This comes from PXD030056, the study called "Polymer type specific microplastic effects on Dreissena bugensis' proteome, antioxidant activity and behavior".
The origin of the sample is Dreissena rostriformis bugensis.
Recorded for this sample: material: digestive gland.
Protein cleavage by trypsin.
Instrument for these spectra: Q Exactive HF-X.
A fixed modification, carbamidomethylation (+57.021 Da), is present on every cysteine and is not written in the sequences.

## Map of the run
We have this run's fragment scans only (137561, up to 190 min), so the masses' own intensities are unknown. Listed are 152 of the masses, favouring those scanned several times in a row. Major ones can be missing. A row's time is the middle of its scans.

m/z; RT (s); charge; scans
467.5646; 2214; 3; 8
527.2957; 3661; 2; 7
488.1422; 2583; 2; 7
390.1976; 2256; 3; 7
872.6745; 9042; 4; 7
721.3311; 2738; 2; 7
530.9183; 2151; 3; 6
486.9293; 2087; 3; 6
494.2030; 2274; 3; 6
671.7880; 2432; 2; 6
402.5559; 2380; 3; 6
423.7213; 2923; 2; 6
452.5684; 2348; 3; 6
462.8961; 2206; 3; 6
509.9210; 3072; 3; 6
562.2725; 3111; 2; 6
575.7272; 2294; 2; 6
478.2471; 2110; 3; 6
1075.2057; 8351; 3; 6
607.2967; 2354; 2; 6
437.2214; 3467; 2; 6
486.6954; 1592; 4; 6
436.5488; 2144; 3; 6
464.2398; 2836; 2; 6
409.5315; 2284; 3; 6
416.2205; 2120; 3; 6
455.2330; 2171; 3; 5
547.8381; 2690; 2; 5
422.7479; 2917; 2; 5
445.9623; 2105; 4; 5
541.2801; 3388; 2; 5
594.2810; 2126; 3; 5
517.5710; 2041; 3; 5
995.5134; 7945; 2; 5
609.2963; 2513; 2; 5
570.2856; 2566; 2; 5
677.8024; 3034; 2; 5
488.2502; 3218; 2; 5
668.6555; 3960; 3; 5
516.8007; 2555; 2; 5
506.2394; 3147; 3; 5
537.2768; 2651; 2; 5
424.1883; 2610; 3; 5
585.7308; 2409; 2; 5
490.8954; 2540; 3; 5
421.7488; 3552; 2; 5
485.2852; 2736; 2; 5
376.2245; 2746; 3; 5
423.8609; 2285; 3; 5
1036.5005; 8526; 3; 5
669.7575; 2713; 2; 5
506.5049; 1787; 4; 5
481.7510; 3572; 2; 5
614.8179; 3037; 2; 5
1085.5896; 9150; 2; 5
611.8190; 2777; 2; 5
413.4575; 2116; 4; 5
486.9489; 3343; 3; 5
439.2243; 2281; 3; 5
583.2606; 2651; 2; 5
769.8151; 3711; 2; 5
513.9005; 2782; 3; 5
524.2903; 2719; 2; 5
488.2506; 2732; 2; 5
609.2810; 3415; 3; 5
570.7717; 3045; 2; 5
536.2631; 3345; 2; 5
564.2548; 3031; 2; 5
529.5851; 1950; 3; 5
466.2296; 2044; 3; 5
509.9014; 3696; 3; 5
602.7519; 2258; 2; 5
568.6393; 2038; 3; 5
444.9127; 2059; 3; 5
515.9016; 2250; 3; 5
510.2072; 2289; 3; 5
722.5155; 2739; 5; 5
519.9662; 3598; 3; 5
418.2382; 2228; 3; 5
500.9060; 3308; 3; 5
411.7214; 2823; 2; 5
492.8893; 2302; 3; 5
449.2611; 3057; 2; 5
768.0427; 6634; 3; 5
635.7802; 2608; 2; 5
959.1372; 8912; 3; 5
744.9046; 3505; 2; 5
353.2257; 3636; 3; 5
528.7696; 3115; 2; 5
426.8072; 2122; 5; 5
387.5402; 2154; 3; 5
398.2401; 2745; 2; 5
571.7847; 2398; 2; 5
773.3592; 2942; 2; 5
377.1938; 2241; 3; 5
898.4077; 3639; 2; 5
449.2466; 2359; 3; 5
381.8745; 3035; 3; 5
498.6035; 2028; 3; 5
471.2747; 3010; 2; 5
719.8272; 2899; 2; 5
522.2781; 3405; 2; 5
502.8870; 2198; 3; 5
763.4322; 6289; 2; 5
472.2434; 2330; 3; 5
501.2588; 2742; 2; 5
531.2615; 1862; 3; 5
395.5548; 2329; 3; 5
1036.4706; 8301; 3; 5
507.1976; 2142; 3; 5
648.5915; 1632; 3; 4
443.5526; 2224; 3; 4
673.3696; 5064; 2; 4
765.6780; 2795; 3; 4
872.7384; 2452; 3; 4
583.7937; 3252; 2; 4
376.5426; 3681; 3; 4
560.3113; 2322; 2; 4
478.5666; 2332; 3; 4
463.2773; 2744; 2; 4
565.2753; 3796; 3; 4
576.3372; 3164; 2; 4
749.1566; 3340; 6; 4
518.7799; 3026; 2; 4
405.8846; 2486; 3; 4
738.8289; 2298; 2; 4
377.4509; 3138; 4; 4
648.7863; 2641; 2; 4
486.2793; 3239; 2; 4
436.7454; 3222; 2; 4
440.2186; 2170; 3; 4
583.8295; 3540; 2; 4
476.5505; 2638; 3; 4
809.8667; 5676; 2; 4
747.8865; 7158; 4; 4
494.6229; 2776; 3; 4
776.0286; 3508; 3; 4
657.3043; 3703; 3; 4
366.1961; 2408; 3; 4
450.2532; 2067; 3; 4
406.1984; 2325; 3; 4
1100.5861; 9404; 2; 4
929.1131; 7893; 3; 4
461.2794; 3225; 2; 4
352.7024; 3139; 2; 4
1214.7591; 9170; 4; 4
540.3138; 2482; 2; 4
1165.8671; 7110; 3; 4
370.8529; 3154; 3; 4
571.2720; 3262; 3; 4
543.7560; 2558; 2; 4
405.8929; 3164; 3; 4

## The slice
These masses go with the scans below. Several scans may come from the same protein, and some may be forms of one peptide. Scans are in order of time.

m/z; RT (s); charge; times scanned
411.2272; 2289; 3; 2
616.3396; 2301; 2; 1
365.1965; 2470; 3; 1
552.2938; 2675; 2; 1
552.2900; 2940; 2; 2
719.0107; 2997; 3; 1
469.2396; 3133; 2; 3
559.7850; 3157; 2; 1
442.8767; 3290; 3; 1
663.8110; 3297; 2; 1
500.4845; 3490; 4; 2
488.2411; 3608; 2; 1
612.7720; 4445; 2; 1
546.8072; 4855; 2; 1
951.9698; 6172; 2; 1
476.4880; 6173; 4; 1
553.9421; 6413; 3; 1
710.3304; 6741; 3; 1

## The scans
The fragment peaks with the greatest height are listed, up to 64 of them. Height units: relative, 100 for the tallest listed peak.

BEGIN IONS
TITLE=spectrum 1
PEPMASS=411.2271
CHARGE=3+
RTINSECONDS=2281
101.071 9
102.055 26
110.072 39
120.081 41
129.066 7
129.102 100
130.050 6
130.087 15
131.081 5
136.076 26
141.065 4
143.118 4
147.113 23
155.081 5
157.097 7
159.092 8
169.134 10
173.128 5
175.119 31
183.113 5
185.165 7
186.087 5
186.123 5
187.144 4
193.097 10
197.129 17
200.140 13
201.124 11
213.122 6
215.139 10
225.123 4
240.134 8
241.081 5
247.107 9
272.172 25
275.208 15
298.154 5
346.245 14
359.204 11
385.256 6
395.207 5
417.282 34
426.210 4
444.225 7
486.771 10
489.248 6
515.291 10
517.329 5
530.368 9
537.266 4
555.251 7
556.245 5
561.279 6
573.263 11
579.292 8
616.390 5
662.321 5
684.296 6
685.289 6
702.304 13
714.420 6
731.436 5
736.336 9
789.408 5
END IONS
Putative peptide: KWEEELAAKK (99%)
Interpreted peaks:
y1-H2O: 129.10
y4: 417.28
imm(E): 102.06
y1: 147.11
y2: 275.21
y1-NH3: 130.09
y3: 346.25
b5: 702.30
b4: 573.26
y5: 530.37
imm(W): 159.09
b3: 444.23
b4-H2O: 555.25
b5-H2O: 684.30
b5-NH3: 685.29
b4-NH3: 556.25
b2-NH3: 298.15
b3-H2O: 426.21

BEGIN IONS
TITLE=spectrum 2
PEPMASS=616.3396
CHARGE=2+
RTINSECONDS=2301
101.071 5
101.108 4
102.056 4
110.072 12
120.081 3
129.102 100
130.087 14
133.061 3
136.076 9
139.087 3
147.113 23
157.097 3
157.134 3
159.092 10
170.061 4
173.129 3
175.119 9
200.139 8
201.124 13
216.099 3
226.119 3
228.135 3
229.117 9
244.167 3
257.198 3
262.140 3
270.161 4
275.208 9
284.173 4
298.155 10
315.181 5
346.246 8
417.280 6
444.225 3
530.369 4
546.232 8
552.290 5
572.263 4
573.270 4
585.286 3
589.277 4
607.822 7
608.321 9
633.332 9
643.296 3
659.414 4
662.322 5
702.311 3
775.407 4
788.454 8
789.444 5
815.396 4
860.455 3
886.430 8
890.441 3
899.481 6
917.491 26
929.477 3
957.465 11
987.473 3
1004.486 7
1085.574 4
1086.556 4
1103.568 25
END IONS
The same neutral mass as scan 1, at another charge and at about the same time. Recurring here: that scan's b3, b4, b5, y1, y2, y3, y4 and y5.
Putative peptide: KWEEELAAKK (99%)
Interpreted peaks:
y1-H2O: 129.10
y8: 917.49
y9: 1103.57
y1: 147.11
y1-NH3: 130.09
b8: 957.47
imm(W): 159.09
b2-NH3: 298.16
y2: 275.21
parent-NH3^2+ isotope: 608.32
y3: 346.25
y7: 788.45
AK internal: 200.14
b7: 886.43
parent-NH3^2+: 607.82
y4: 417.28
y8-H2O: 899.48
y9^2+: 552.29
b2: 315.18
y5: 530.37
a1: 101.11
y9-NH3: 1086.56
b6: 815.40
imm(E): 102.06
b4: 573.27
y6: 659.41
b9: 1085.57
y2-H2O: 257.20
b5: 702.31
b3: 444.23
a8: 929.48

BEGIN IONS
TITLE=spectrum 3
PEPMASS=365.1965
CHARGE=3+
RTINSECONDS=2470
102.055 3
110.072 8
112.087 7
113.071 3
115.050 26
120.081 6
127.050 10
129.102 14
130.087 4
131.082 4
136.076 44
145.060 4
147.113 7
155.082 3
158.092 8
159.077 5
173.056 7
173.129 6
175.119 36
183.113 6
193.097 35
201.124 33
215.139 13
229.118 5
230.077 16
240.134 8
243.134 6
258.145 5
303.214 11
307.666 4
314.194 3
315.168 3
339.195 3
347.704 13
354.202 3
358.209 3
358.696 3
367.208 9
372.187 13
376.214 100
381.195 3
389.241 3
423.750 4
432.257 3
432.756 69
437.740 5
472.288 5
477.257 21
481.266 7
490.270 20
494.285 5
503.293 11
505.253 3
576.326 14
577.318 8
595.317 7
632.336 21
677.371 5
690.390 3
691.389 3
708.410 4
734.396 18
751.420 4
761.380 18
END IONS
Putative peptide: GGDLGTVYRR (99%)
Interpreted peaks:
y6^2+: 376.21
y7^2+: 432.76
imm(Y): 136.08
y1: 175.12
TV internal: 201.12
b2: 115.05
y3-NH3: 477.26
y8^2+: 490.27
y6-NH3: 734.40
b3: 230.08
y4-NH3: 576.33
y5^2+: 347.70
y6-H2O^2+: 367.21
GTV-H2O internal: 240.13
y1-NH3: 158.09
imm(R-NH3): 112.09
y8-H2O^2+: 481.27
GD internal: 173.06
TV-CO internal: 173.13
TV-H2O internal: 183.11
DL internal: 229.12
y5-NH3: 677.37
y3: 494.29
GTV internal: 258.15
GT internal: 159.08
GD-CO internal: 145.06
y7-H2O^2+: 423.75
GT-CO internal: 131.08
y6: 751.42
y2-NH3: 314.19

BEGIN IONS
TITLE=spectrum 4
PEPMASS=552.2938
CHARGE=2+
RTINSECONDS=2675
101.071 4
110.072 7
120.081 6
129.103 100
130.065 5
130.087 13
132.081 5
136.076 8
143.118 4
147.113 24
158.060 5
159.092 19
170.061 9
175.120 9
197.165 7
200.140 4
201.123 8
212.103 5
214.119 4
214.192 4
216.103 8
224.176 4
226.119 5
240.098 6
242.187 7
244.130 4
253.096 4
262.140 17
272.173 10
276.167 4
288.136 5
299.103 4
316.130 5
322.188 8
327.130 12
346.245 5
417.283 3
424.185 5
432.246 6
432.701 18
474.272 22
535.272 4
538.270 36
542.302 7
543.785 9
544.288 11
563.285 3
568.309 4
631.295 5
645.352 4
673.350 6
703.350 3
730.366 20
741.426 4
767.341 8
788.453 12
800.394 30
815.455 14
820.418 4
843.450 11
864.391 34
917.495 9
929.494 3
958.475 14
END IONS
Against scan 1, this peptide measures about 128.09 Da lighter. Shared peaks include that scan's y1, y3 and y4. Shifted by that mass: scan 1's b3 to 316.13 (b2 here).
Putative peptide: WEEELAAKK (90%)
Interpreted peaks:
y1-H2O: 129.10
y1: 147.11
imm(W): 159.09
y1-NH3: 130.09
y7: 788.45
y8: 917.50
y3: 346.25
b2: 316.13
a2: 288.14
y4: 417.28
Probably co-isolated: KLPNDPM(ox)FK (2+, m/z 553.29): b2 242.19, y4 538.27, b5 568.31, y6 767.34, y7 864.39

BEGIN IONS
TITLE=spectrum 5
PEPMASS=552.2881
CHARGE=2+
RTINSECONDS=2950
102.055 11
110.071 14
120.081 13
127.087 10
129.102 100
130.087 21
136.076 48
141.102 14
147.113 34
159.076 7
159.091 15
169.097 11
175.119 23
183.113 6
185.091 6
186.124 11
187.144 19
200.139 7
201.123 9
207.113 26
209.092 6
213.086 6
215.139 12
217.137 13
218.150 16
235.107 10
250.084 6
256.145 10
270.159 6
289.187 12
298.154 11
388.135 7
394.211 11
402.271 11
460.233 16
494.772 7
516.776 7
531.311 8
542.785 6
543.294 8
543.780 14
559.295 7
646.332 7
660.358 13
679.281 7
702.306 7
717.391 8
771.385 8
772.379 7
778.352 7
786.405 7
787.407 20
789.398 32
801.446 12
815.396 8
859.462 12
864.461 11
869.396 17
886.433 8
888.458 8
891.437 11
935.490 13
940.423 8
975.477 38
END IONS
Compared with scan 1, this peptide measures about 128.10 Da lighter. The peaks in common include scan 1's b5 and y1. Shifted by that mass: scan 1's y3 to 218.15 (y2 here), y4 to 289.19 (y3 here), y5 to 402.27 (y4 here).
Putative peptide: KWEEELAAK (99%)
Interpreted peaks:
y1-H2O: 129.10
y8: 975.48
y1: 147.11
y7: 789.40
y1-NH3: 130.09
b7-NH3: 869.40
y2: 218.15
imm(W): 159.09
parent-NH3^2+: 543.78
y6: 660.36
y3: 289.19
b2-NH3: 298.15
imm(E): 102.06
y4: 402.27
y2-NH3: 201.12
y7-H2O: 771.39
y5: 531.31
b6: 815.40
b7: 886.43
y7-NH3: 772.38
y2-H2O: 200.14
b5: 702.31
EEE internal: 388.14

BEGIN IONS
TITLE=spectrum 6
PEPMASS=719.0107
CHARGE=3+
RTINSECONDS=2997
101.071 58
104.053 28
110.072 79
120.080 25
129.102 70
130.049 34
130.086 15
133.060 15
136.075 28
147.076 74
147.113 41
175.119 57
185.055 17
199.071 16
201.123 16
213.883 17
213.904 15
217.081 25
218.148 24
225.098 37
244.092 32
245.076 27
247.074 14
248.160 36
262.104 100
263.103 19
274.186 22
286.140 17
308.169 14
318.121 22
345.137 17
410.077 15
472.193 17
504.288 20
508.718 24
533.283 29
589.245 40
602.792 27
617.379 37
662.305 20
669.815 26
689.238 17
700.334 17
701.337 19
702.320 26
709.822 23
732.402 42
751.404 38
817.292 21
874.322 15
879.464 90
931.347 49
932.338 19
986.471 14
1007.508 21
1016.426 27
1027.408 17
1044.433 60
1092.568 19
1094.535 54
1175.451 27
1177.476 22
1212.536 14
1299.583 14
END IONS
Putative peptide: GIHGEHSESEGGVFDLSNKR (90%)
Interpreted peaks:
y7: 879.46
imm(H): 110.07
y1: 175.12
y6: 732.40
b12^2+: 589.25
y5: 617.38
EGG internal: 244.09
y11-NH3^2+: 602.79
imm(F): 120.08
b12: 1177.48
y4: 504.29
y18^3+: 662.31
y10: 1092.57
b3: 308.17

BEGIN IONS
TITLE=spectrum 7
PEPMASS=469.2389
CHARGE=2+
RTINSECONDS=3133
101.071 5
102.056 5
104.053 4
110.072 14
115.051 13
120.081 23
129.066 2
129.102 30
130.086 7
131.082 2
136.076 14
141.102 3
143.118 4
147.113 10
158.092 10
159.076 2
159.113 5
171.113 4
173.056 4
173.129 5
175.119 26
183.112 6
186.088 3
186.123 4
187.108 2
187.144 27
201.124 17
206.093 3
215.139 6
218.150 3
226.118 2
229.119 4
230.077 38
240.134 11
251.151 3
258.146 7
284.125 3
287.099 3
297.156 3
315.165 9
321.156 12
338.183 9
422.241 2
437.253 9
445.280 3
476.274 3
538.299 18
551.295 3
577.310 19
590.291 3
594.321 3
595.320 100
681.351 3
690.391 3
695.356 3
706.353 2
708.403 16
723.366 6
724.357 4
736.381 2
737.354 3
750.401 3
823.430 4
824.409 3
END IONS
Relative to scan 3, this peptide measures about 156.10 Da lighter. Recurring here: that scan's b2, b3 and y1. Moved by the same mass: scan 3's y3 to 338.18 (y2 here), y6 to 595.32 (y5 here).
Putative peptide: GGDLGTVYR (99%)
Interpreted peaks:
y5: 595.32
b3: 230.08
y1: 175.12
y5-H2O: 577.31
y4: 538.30
TV internal: 201.12
y6: 708.40
imm(Y): 136.08
b2: 115.05
y2-NH3: 321.16
GTV-H2O internal: 240.13
y1-NH3: 158.09
y3: 437.25
y2: 338.18
GTV internal: 258.15
TV-H2O internal: 183.11
TV-CO internal: 173.13
LG-CO internal: 143.12
y7: 823.43
DL internal: 229.12
GD internal: 173.06
LG internal: 171.11
y6-H2O: 690.39
GT-CO internal: 131.08
GT internal: 159.08

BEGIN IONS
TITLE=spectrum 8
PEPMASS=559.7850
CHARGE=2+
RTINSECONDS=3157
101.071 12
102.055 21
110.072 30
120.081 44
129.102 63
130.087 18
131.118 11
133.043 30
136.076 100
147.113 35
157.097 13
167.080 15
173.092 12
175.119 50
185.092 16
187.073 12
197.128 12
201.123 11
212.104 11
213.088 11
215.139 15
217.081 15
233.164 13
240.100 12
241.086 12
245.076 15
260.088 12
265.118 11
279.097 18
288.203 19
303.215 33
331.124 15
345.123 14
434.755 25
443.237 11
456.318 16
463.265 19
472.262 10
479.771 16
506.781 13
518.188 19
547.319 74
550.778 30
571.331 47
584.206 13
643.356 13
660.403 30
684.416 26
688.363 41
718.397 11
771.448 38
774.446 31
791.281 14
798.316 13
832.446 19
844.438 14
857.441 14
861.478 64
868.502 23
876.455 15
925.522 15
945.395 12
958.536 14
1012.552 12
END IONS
Putative peptide: CPSNLGTTLR (99%)
Interpreted peaks:
y5: 547.32
y8: 861.48
y1: 175.12
y7: 774.45
a1: 133.04
y6: 660.40
parent-H2O^2+: 550.78
y2: 288.20
y9^2+: 479.77
b3: 345.12
y9: 958.54

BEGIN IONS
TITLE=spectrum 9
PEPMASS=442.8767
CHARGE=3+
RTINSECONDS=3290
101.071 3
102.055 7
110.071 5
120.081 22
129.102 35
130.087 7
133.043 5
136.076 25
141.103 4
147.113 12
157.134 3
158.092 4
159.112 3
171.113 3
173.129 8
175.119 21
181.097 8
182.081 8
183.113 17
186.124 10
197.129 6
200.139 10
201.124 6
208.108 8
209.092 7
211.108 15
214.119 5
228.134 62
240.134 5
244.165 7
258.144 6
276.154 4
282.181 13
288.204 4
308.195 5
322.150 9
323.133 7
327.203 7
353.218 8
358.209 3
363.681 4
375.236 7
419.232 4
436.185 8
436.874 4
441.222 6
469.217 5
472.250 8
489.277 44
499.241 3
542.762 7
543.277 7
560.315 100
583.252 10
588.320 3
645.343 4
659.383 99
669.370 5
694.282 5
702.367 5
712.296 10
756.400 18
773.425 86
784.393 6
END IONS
Putative peptide: QPNFKEFCEK (99%)
Interpreted peaks:
y1-H2O: 129.10
imm(F): 120.08
y1: 147.11
y5: 712.30
y4: 583.25
b3-H2O: 322.15
y3: 436.19
b2-H2O: 208.11
b3-NH3: 323.13
imm(E): 102.06
y1-NH3: 130.09
b2-NH3: 209.09
y2-H2O: 258.14
y5-H2O: 694.28
b4-H2O: 469.22
imm(C(cam)): 133.04
y2: 276.15
b6-H2O^2+: 363.68
parent-H2O^3+: 436.87
a1: 101.07

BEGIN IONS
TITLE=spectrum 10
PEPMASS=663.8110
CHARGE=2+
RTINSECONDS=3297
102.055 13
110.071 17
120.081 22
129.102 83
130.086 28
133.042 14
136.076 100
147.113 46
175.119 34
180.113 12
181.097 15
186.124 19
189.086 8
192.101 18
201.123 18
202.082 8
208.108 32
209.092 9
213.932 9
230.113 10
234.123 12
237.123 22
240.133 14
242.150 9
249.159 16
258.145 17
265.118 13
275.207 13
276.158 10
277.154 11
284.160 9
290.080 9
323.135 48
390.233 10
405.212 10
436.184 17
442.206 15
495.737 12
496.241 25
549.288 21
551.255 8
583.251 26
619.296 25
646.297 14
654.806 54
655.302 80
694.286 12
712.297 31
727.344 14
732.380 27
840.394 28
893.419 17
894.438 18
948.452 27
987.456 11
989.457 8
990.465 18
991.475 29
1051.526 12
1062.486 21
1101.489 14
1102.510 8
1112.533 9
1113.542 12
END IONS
Same neutral mass as scan 9, at another charge and at about the same time. Recurring here: that scan's y1, y2, y3, y4 and y5.
Putative peptide: QPNFKEFCEK (99%)
Interpreted peaks:
y1-H2O: 129.10
parent-NH3^2+: 655.30
parent-H2O^2+: 654.81
b3-NH3: 323.14
y1: 147.11
b2-H2O: 208.11
y5: 712.30
y6: 840.39
y1-NH3: 130.09
y4: 583.25
imm(F): 120.08
y2-H2O: 258.15
y3: 436.18
y8: 1101.49
b6-NH3: 727.34
imm(C(cam)): 133.04
imm(E): 102.06
y5-H2O: 694.29
y7: 987.46
FKE internal: 405.21
y2: 276.16
b2-NH3: 209.09
y8^2+: 551.26

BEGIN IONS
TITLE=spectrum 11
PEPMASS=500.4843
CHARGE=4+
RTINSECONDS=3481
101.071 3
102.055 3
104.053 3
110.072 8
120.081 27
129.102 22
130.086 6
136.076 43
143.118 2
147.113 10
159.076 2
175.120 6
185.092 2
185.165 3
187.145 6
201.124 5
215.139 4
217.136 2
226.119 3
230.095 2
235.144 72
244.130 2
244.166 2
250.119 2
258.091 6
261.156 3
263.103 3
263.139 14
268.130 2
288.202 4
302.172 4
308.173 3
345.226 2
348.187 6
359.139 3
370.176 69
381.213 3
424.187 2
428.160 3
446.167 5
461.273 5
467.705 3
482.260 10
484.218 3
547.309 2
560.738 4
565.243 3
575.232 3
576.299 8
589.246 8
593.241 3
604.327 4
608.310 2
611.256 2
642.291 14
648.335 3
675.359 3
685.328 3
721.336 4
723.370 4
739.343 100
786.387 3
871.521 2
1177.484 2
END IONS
Against scan 6, this peptide measures about 156.10 Da lighter. Shared peaks include that scan's b3, b12 and b12^2+. Moved by the same mass: that scan's y4 to 348.19 (y3 here), y5 to 461.27 (y4 here), y6 to 576.30 (y5 here), y7 to 723.37 (y6 here).
Putative peptide: GIHGEHSESEGGVFDLSNK (99%)
Interpreted peaks:
imm(F): 120.08
y1-H2O: 129.10
y1: 147.11
b12^2+: 589.25
imm(H): 110.07
y5: 576.30
y3: 348.19
y1-NH3: 130.09
y4: 461.27
b11^2+: 560.74
y6: 723.37
imm(E): 102.06
y2: 261.16
b3: 308.17
b9^2+: 467.71
a2: 143.12
y2-NH3: 244.13
b8^2+: 424.19
b12: 1177.48

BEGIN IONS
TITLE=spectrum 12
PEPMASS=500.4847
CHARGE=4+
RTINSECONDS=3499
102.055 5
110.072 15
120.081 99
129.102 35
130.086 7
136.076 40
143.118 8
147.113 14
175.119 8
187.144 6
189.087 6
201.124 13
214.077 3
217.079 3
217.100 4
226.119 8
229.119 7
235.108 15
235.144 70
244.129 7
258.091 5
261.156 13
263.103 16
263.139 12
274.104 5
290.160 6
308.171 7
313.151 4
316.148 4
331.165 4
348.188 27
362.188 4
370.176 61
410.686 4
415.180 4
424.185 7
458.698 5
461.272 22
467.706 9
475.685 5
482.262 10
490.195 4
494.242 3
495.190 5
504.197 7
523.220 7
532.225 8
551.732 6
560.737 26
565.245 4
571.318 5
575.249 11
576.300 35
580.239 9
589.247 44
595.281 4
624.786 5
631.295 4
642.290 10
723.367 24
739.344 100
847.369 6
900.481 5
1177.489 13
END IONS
Same precursor as scan 11 and at about the same time. The peaks in common include that scan's b12, b12^2+, y1, y2, y3, y4, y5 and y6.
Putative peptide: GIHGEHSESEGGVFDLSNK (99%)
Interpreted peaks:
imm(F): 120.08
b12^2+: 589.25
y5: 576.30
y1-H2O: 129.10
y3: 348.19
b11^2+: 560.74
y6: 723.37
y4: 461.27
FD internal: 263.10
FD-CO internal: 235.11
imm(H): 110.07
y1: 147.11
LS internal: 201.12
y2: 261.16
b12: 1177.49
b9^2+: 467.71
b12-H2O^2+: 580.24
b10^2+: 532.23
a2: 143.12
b3: 308.17
y1-NH3: 130.09
b10-H2O^2+: 523.22
DL internal: 229.12
y2-NH3: 244.13
b8^2+: 424.19
b8: 847.37
b11-H2O^2+: 551.73
b3-H2O: 290.16
b9-H2O^2+: 458.70
imm(E): 102.06
SEG internal: 274.10
b6: 631.30
b6^2+: 316.15
y6^2+: 362.19
b8-H2O^2+: 415.18
y3-NH3: 331.17

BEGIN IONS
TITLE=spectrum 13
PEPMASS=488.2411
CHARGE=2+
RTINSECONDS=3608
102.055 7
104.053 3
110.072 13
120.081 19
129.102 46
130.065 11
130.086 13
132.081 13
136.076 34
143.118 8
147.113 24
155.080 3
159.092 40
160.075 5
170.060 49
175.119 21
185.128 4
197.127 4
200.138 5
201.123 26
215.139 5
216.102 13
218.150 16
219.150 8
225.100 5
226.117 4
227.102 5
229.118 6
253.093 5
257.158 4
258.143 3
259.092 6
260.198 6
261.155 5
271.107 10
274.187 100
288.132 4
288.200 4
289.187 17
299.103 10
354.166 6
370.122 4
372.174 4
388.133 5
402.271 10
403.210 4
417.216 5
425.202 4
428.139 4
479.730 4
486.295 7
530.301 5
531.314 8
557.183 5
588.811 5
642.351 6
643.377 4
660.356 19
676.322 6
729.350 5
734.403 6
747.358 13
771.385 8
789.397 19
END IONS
Against scan 5, the neutral mass is about 128.09 Da lighter. The peaks in common include scan 5's y1, y2, y3, y4, y5, y6 and y7.
Putative peptide: WEEELAAK (99%)
Interpreted peaks:
y1-H2O: 129.10
imm(W): 159.09
y2-NH3: 201.12
y1: 147.11
y6: 660.36
y7: 789.40
y3: 289.19
y2: 218.15
y1-NH3: 130.09
y4: 402.27
y5: 531.31
y7-H2O: 771.39
imm(E): 102.06
y6-H2O: 642.35
EEL-H2O internal: 354.17
EEE internal: 388.13
y2-H2O: 200.14
EEL internal: 372.17
a2: 288.13
y5-H2O^2+: 257.16
parent-NH3^2+: 479.73
EEE-H2O internal: 370.12

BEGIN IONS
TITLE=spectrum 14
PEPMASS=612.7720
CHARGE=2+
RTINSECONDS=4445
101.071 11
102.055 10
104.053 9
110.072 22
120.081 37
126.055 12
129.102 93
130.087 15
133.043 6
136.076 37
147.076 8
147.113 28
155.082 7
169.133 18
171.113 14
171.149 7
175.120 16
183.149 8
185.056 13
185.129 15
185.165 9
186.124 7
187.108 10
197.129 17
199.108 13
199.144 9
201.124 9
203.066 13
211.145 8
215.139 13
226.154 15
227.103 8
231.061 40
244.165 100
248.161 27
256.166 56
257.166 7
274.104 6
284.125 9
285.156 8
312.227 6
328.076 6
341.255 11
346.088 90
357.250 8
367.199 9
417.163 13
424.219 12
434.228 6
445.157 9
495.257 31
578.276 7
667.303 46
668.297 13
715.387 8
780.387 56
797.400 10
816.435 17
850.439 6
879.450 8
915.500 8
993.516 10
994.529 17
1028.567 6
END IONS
Putative peptide: DDDVLGDAGGYK (99%)
Interpreted peaks:
y1-H2O: 129.10
b3: 346.09
y8: 780.39
y7: 667.30
b2: 231.06
imm(Y): 136.08
y5: 495.26
y1: 147.11
y1-NH3: 130.09
a4: 417.16
a2: 203.07
y4: 424.22
y3: 367.20
b4: 445.16
y9: 879.45
b3-H2O: 328.08

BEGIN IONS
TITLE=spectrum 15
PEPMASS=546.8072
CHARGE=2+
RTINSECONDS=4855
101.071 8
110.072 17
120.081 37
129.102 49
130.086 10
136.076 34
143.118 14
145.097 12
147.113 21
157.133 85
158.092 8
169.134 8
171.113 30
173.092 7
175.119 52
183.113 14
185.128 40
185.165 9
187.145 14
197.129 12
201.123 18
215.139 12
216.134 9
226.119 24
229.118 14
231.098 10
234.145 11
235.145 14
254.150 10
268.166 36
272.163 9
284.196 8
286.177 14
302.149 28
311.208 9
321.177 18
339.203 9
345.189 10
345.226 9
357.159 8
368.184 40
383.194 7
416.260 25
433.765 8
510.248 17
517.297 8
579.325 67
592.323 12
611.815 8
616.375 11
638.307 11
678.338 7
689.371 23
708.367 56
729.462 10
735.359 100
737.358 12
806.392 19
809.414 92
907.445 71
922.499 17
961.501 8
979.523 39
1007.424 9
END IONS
Putative peptide: LGLTEYAAVR (99%)
Interpreted peaks:
y7: 809.41
y5: 579.33
y6: 708.37
y1: 175.12
y9: 979.52
imm(Y): 136.08
b2: 171.11
y4: 416.26
y8: 922.50
a2: 143.12
GLT-H2O internal: 254.15
y3: 345.23
GLT internal: 272.16
y1-NH3: 158.09
y9-H2O: 961.50
b3: 284.20
Probably co-isolated: AITAPQMFGR (2+, m/z 546.29): b2 185.13, b3 286.18, y4 510.25, y5 638.31, y6 735.36, y7 806.39, y8 907.45

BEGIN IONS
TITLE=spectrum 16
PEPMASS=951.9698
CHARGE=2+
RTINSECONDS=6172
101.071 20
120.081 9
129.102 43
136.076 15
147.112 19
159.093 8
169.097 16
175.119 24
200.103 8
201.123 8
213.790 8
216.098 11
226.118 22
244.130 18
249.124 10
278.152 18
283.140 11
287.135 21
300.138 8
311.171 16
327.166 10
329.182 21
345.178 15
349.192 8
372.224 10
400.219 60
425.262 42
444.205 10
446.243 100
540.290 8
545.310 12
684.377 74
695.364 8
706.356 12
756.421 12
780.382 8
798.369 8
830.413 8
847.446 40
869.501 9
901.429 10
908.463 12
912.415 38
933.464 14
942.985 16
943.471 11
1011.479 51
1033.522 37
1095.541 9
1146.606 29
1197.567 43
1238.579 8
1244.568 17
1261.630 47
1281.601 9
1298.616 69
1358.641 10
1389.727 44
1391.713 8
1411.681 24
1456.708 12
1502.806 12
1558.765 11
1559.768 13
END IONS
Putative peptide: DKTFLTWVNEEDHLR (99%)
Interpreted peaks:
y10: 1298.62
y8: 1011.48
y9: 1197.57
y3: 425.26
y7: 912.42
y11: 1411.68
y1: 175.12
b2-H2O: 226.12
b2: 244.13
b3: 345.18
y12 isotope: 1559.77
y11^2+: 706.36
y12: 1558.77
b3-H2O: 327.17
y10-NH3: 1281.60
imm(F): 120.08
y4: 540.29
y6: 798.37
y13^2+: 830.41
imm(W): 159.09
Probably co-isolated: ISQAIKDLWYPQIGNR (2+, m/z 951.51): b2 201.12, b3 329.18, b4 400.22, y6 684.38, b7 756.42, y7 847.45, y8 1033.52, y9 1146.61, y10 1261.63, y11 1389.73, y12 1502.81

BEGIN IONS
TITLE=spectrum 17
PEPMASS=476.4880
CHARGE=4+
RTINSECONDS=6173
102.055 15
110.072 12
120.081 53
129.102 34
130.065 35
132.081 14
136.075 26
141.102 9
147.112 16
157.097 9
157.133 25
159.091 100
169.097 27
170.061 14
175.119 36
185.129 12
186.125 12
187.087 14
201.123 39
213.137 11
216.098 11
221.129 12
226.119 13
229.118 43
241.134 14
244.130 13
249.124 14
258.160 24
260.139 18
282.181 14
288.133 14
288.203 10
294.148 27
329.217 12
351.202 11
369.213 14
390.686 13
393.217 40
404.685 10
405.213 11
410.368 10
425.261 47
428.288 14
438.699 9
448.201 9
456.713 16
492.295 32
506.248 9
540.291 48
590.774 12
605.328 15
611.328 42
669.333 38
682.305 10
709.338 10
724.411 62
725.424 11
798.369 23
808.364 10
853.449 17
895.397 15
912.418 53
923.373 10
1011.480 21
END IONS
Same neutral mass as scan 16, in a different charge state and at about the same time. The peaks in common include that scan's b2, y1, y3, y4, y6, y7 and y8.
Putative peptide: DKTFLTWVNEEDHLR (98%)
Interpreted peaks:
imm(W): 159.09
imm(F): 120.08
y7: 912.42
y4: 540.29
y3: 425.26
y5: 669.33
y1: 175.12
y6: 798.37
y8: 1011.48
TW-CO internal: 260.14
y7^2+: 456.71
y7-NH3: 895.40
imm(E): 102.06
b5: 605.33
TF internal: 249.12
TW internal: 288.13
b2-H2O: 226.12
y6-H2O^2+: 390.69
b2: 244.13
TF-CO internal: 221.13
y9-NH3^2+: 590.77
imm(H): 110.07
y3^2+: 213.14
y2: 288.20
b13^2+: 808.36
y7-NH3^2+: 448.20
y8^2+: 506.25

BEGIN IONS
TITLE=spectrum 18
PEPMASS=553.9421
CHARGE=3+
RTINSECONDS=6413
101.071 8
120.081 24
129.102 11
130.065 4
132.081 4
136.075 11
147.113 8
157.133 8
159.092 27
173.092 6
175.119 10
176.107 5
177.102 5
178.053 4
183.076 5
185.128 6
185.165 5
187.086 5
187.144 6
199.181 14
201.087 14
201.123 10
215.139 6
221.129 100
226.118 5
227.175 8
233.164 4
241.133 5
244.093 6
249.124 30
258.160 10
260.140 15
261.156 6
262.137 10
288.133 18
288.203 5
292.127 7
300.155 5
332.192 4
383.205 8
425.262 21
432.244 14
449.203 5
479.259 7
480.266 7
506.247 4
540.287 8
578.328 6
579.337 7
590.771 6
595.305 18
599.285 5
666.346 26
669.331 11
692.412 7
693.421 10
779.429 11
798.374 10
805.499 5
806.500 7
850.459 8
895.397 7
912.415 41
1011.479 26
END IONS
Against scan 17, the neutral mass is about 243.12 Da lighter. The peaks in common include that scan's y2, y3, y4, y5, y6, y7, y8 and y8^2+.
Putative peptide: TFLTWVNEEDHLR (99%)
Interpreted peaks:
a2: 221.13
y7: 912.42
b2: 249.12
imm(W): 159.09
y8: 1011.48
imm(F): 120.08
y3: 425.26
TW internal: 288.13
TW-CO internal: 260.14
y5: 669.33
y1: 175.12
y4-NH3^2+: 262.14
y6: 798.37
y4: 540.29
y7-NH3: 895.40
y9-NH3^2+: 590.77
LT-CO internal: 187.14
LT internal: 215.14
NE internal: 244.09
y2: 288.20
y9^2+: 599.29
y8^2+: 506.25

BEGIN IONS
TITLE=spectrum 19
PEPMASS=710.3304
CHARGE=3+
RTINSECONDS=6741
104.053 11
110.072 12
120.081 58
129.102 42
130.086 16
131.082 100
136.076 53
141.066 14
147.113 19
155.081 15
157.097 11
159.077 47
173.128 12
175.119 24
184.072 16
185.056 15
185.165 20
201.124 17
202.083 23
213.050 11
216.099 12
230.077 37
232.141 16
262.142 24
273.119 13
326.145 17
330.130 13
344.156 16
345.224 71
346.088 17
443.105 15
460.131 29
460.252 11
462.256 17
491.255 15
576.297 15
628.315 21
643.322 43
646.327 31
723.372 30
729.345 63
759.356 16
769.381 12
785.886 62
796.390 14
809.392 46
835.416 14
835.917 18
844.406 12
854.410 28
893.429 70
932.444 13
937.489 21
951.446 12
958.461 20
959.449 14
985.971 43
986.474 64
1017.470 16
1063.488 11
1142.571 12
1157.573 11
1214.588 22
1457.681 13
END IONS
Putative peptide: NDDDVLGDAGGYKYWDIGR (90%)
Interpreted peaks:
y3: 345.22
y13^2+: 729.35
y14^2+: 785.89
imm(Y): 136.08
y6: 809.39
y11^2+: 643.32
b2: 230.08
y5: 646.33
b4: 460.13
y1: 175.12
a2: 202.08
y10: 1214.59
y7: 937.49
y5-H2O: 628.32
y15^2+ isotope: 835.92
DDD internal: 346.09
y2: 232.14
b4-NH3: 443.11
y15^2+: 835.42
DDV internal: 330.13
y13: 1457.68
y9: 1157.57
b2-NH3: 213.05
y4: 460.25

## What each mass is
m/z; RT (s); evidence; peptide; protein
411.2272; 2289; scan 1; KWEEELAAKK; Arginine kinase (A0A9D4I1A3)
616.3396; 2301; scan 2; KWEEELAAKK; Arginine kinase (A0A9D4I1A3)
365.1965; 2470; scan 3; GGDLGTVYRR; Arginine kinase (A0A9D4I1A3)
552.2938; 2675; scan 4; WEEELAAKK; Arginine kinase (A0A9D4I1A3)
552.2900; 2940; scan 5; KWEEELAAK; Arginine kinase (A0A9D4I1A3)
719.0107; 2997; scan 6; GIHGEHSESEGGVFDLSNKR; Arginine kinase (A0A9D4I1A3)
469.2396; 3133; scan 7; GGDLGTVYR; Arginine kinase (A0A9D4I1A3)
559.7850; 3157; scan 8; CPSNLGTTLR; Arginine kinase (A0A9D4I1A3)
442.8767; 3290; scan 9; QPNFKEFCEK; Arginine kinase (A0A9D4I1A3)
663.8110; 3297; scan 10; QPNFKEFCEK; Arginine kinase (A0A9D4I1A3)
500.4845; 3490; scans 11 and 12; GIHGEHSESEGGVFDLSNK; Arginine kinase (A0A9D4I1A3)
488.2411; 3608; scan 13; WEEELAAK; Arginine kinase (A0A9D4I1A3)
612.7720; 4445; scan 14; DDDVLGDAGGYK; Arginine kinase (A0A9D4I1A3)
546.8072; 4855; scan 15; LGLTEYAAVR; Arginine kinase (A0A9D4I1A3)
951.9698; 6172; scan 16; DKTFLTWVNEEDHLR; Arginine kinase (A0A9D4I1A3)
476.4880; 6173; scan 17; DKTFLTWVNEEDHLR; Arginine kinase (A0A9D4I1A3)
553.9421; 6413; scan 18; TFLTWVNEEDHLR; Arginine kinase (A0A9D4I1A3)
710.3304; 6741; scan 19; NDDDVLGDAGGYKYWDIGR; Arginine kinase (A0A9D4I1A3)

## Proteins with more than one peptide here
- Scans 1, 2, 3, 4, 5, 6, 7, 8, 9, 10, 11, 12, 13, 14, 15, 16, 17, 18 and 19: 15 peptides of Arginine kinase (DPMN_045310, A0A9D4I1A3, Dreissena polymorpha). These scans cover residues 596-614, 621-635, 642-651, 677-686, 699-708, 715-734, 736-745 and 756-765 of its 765 residues.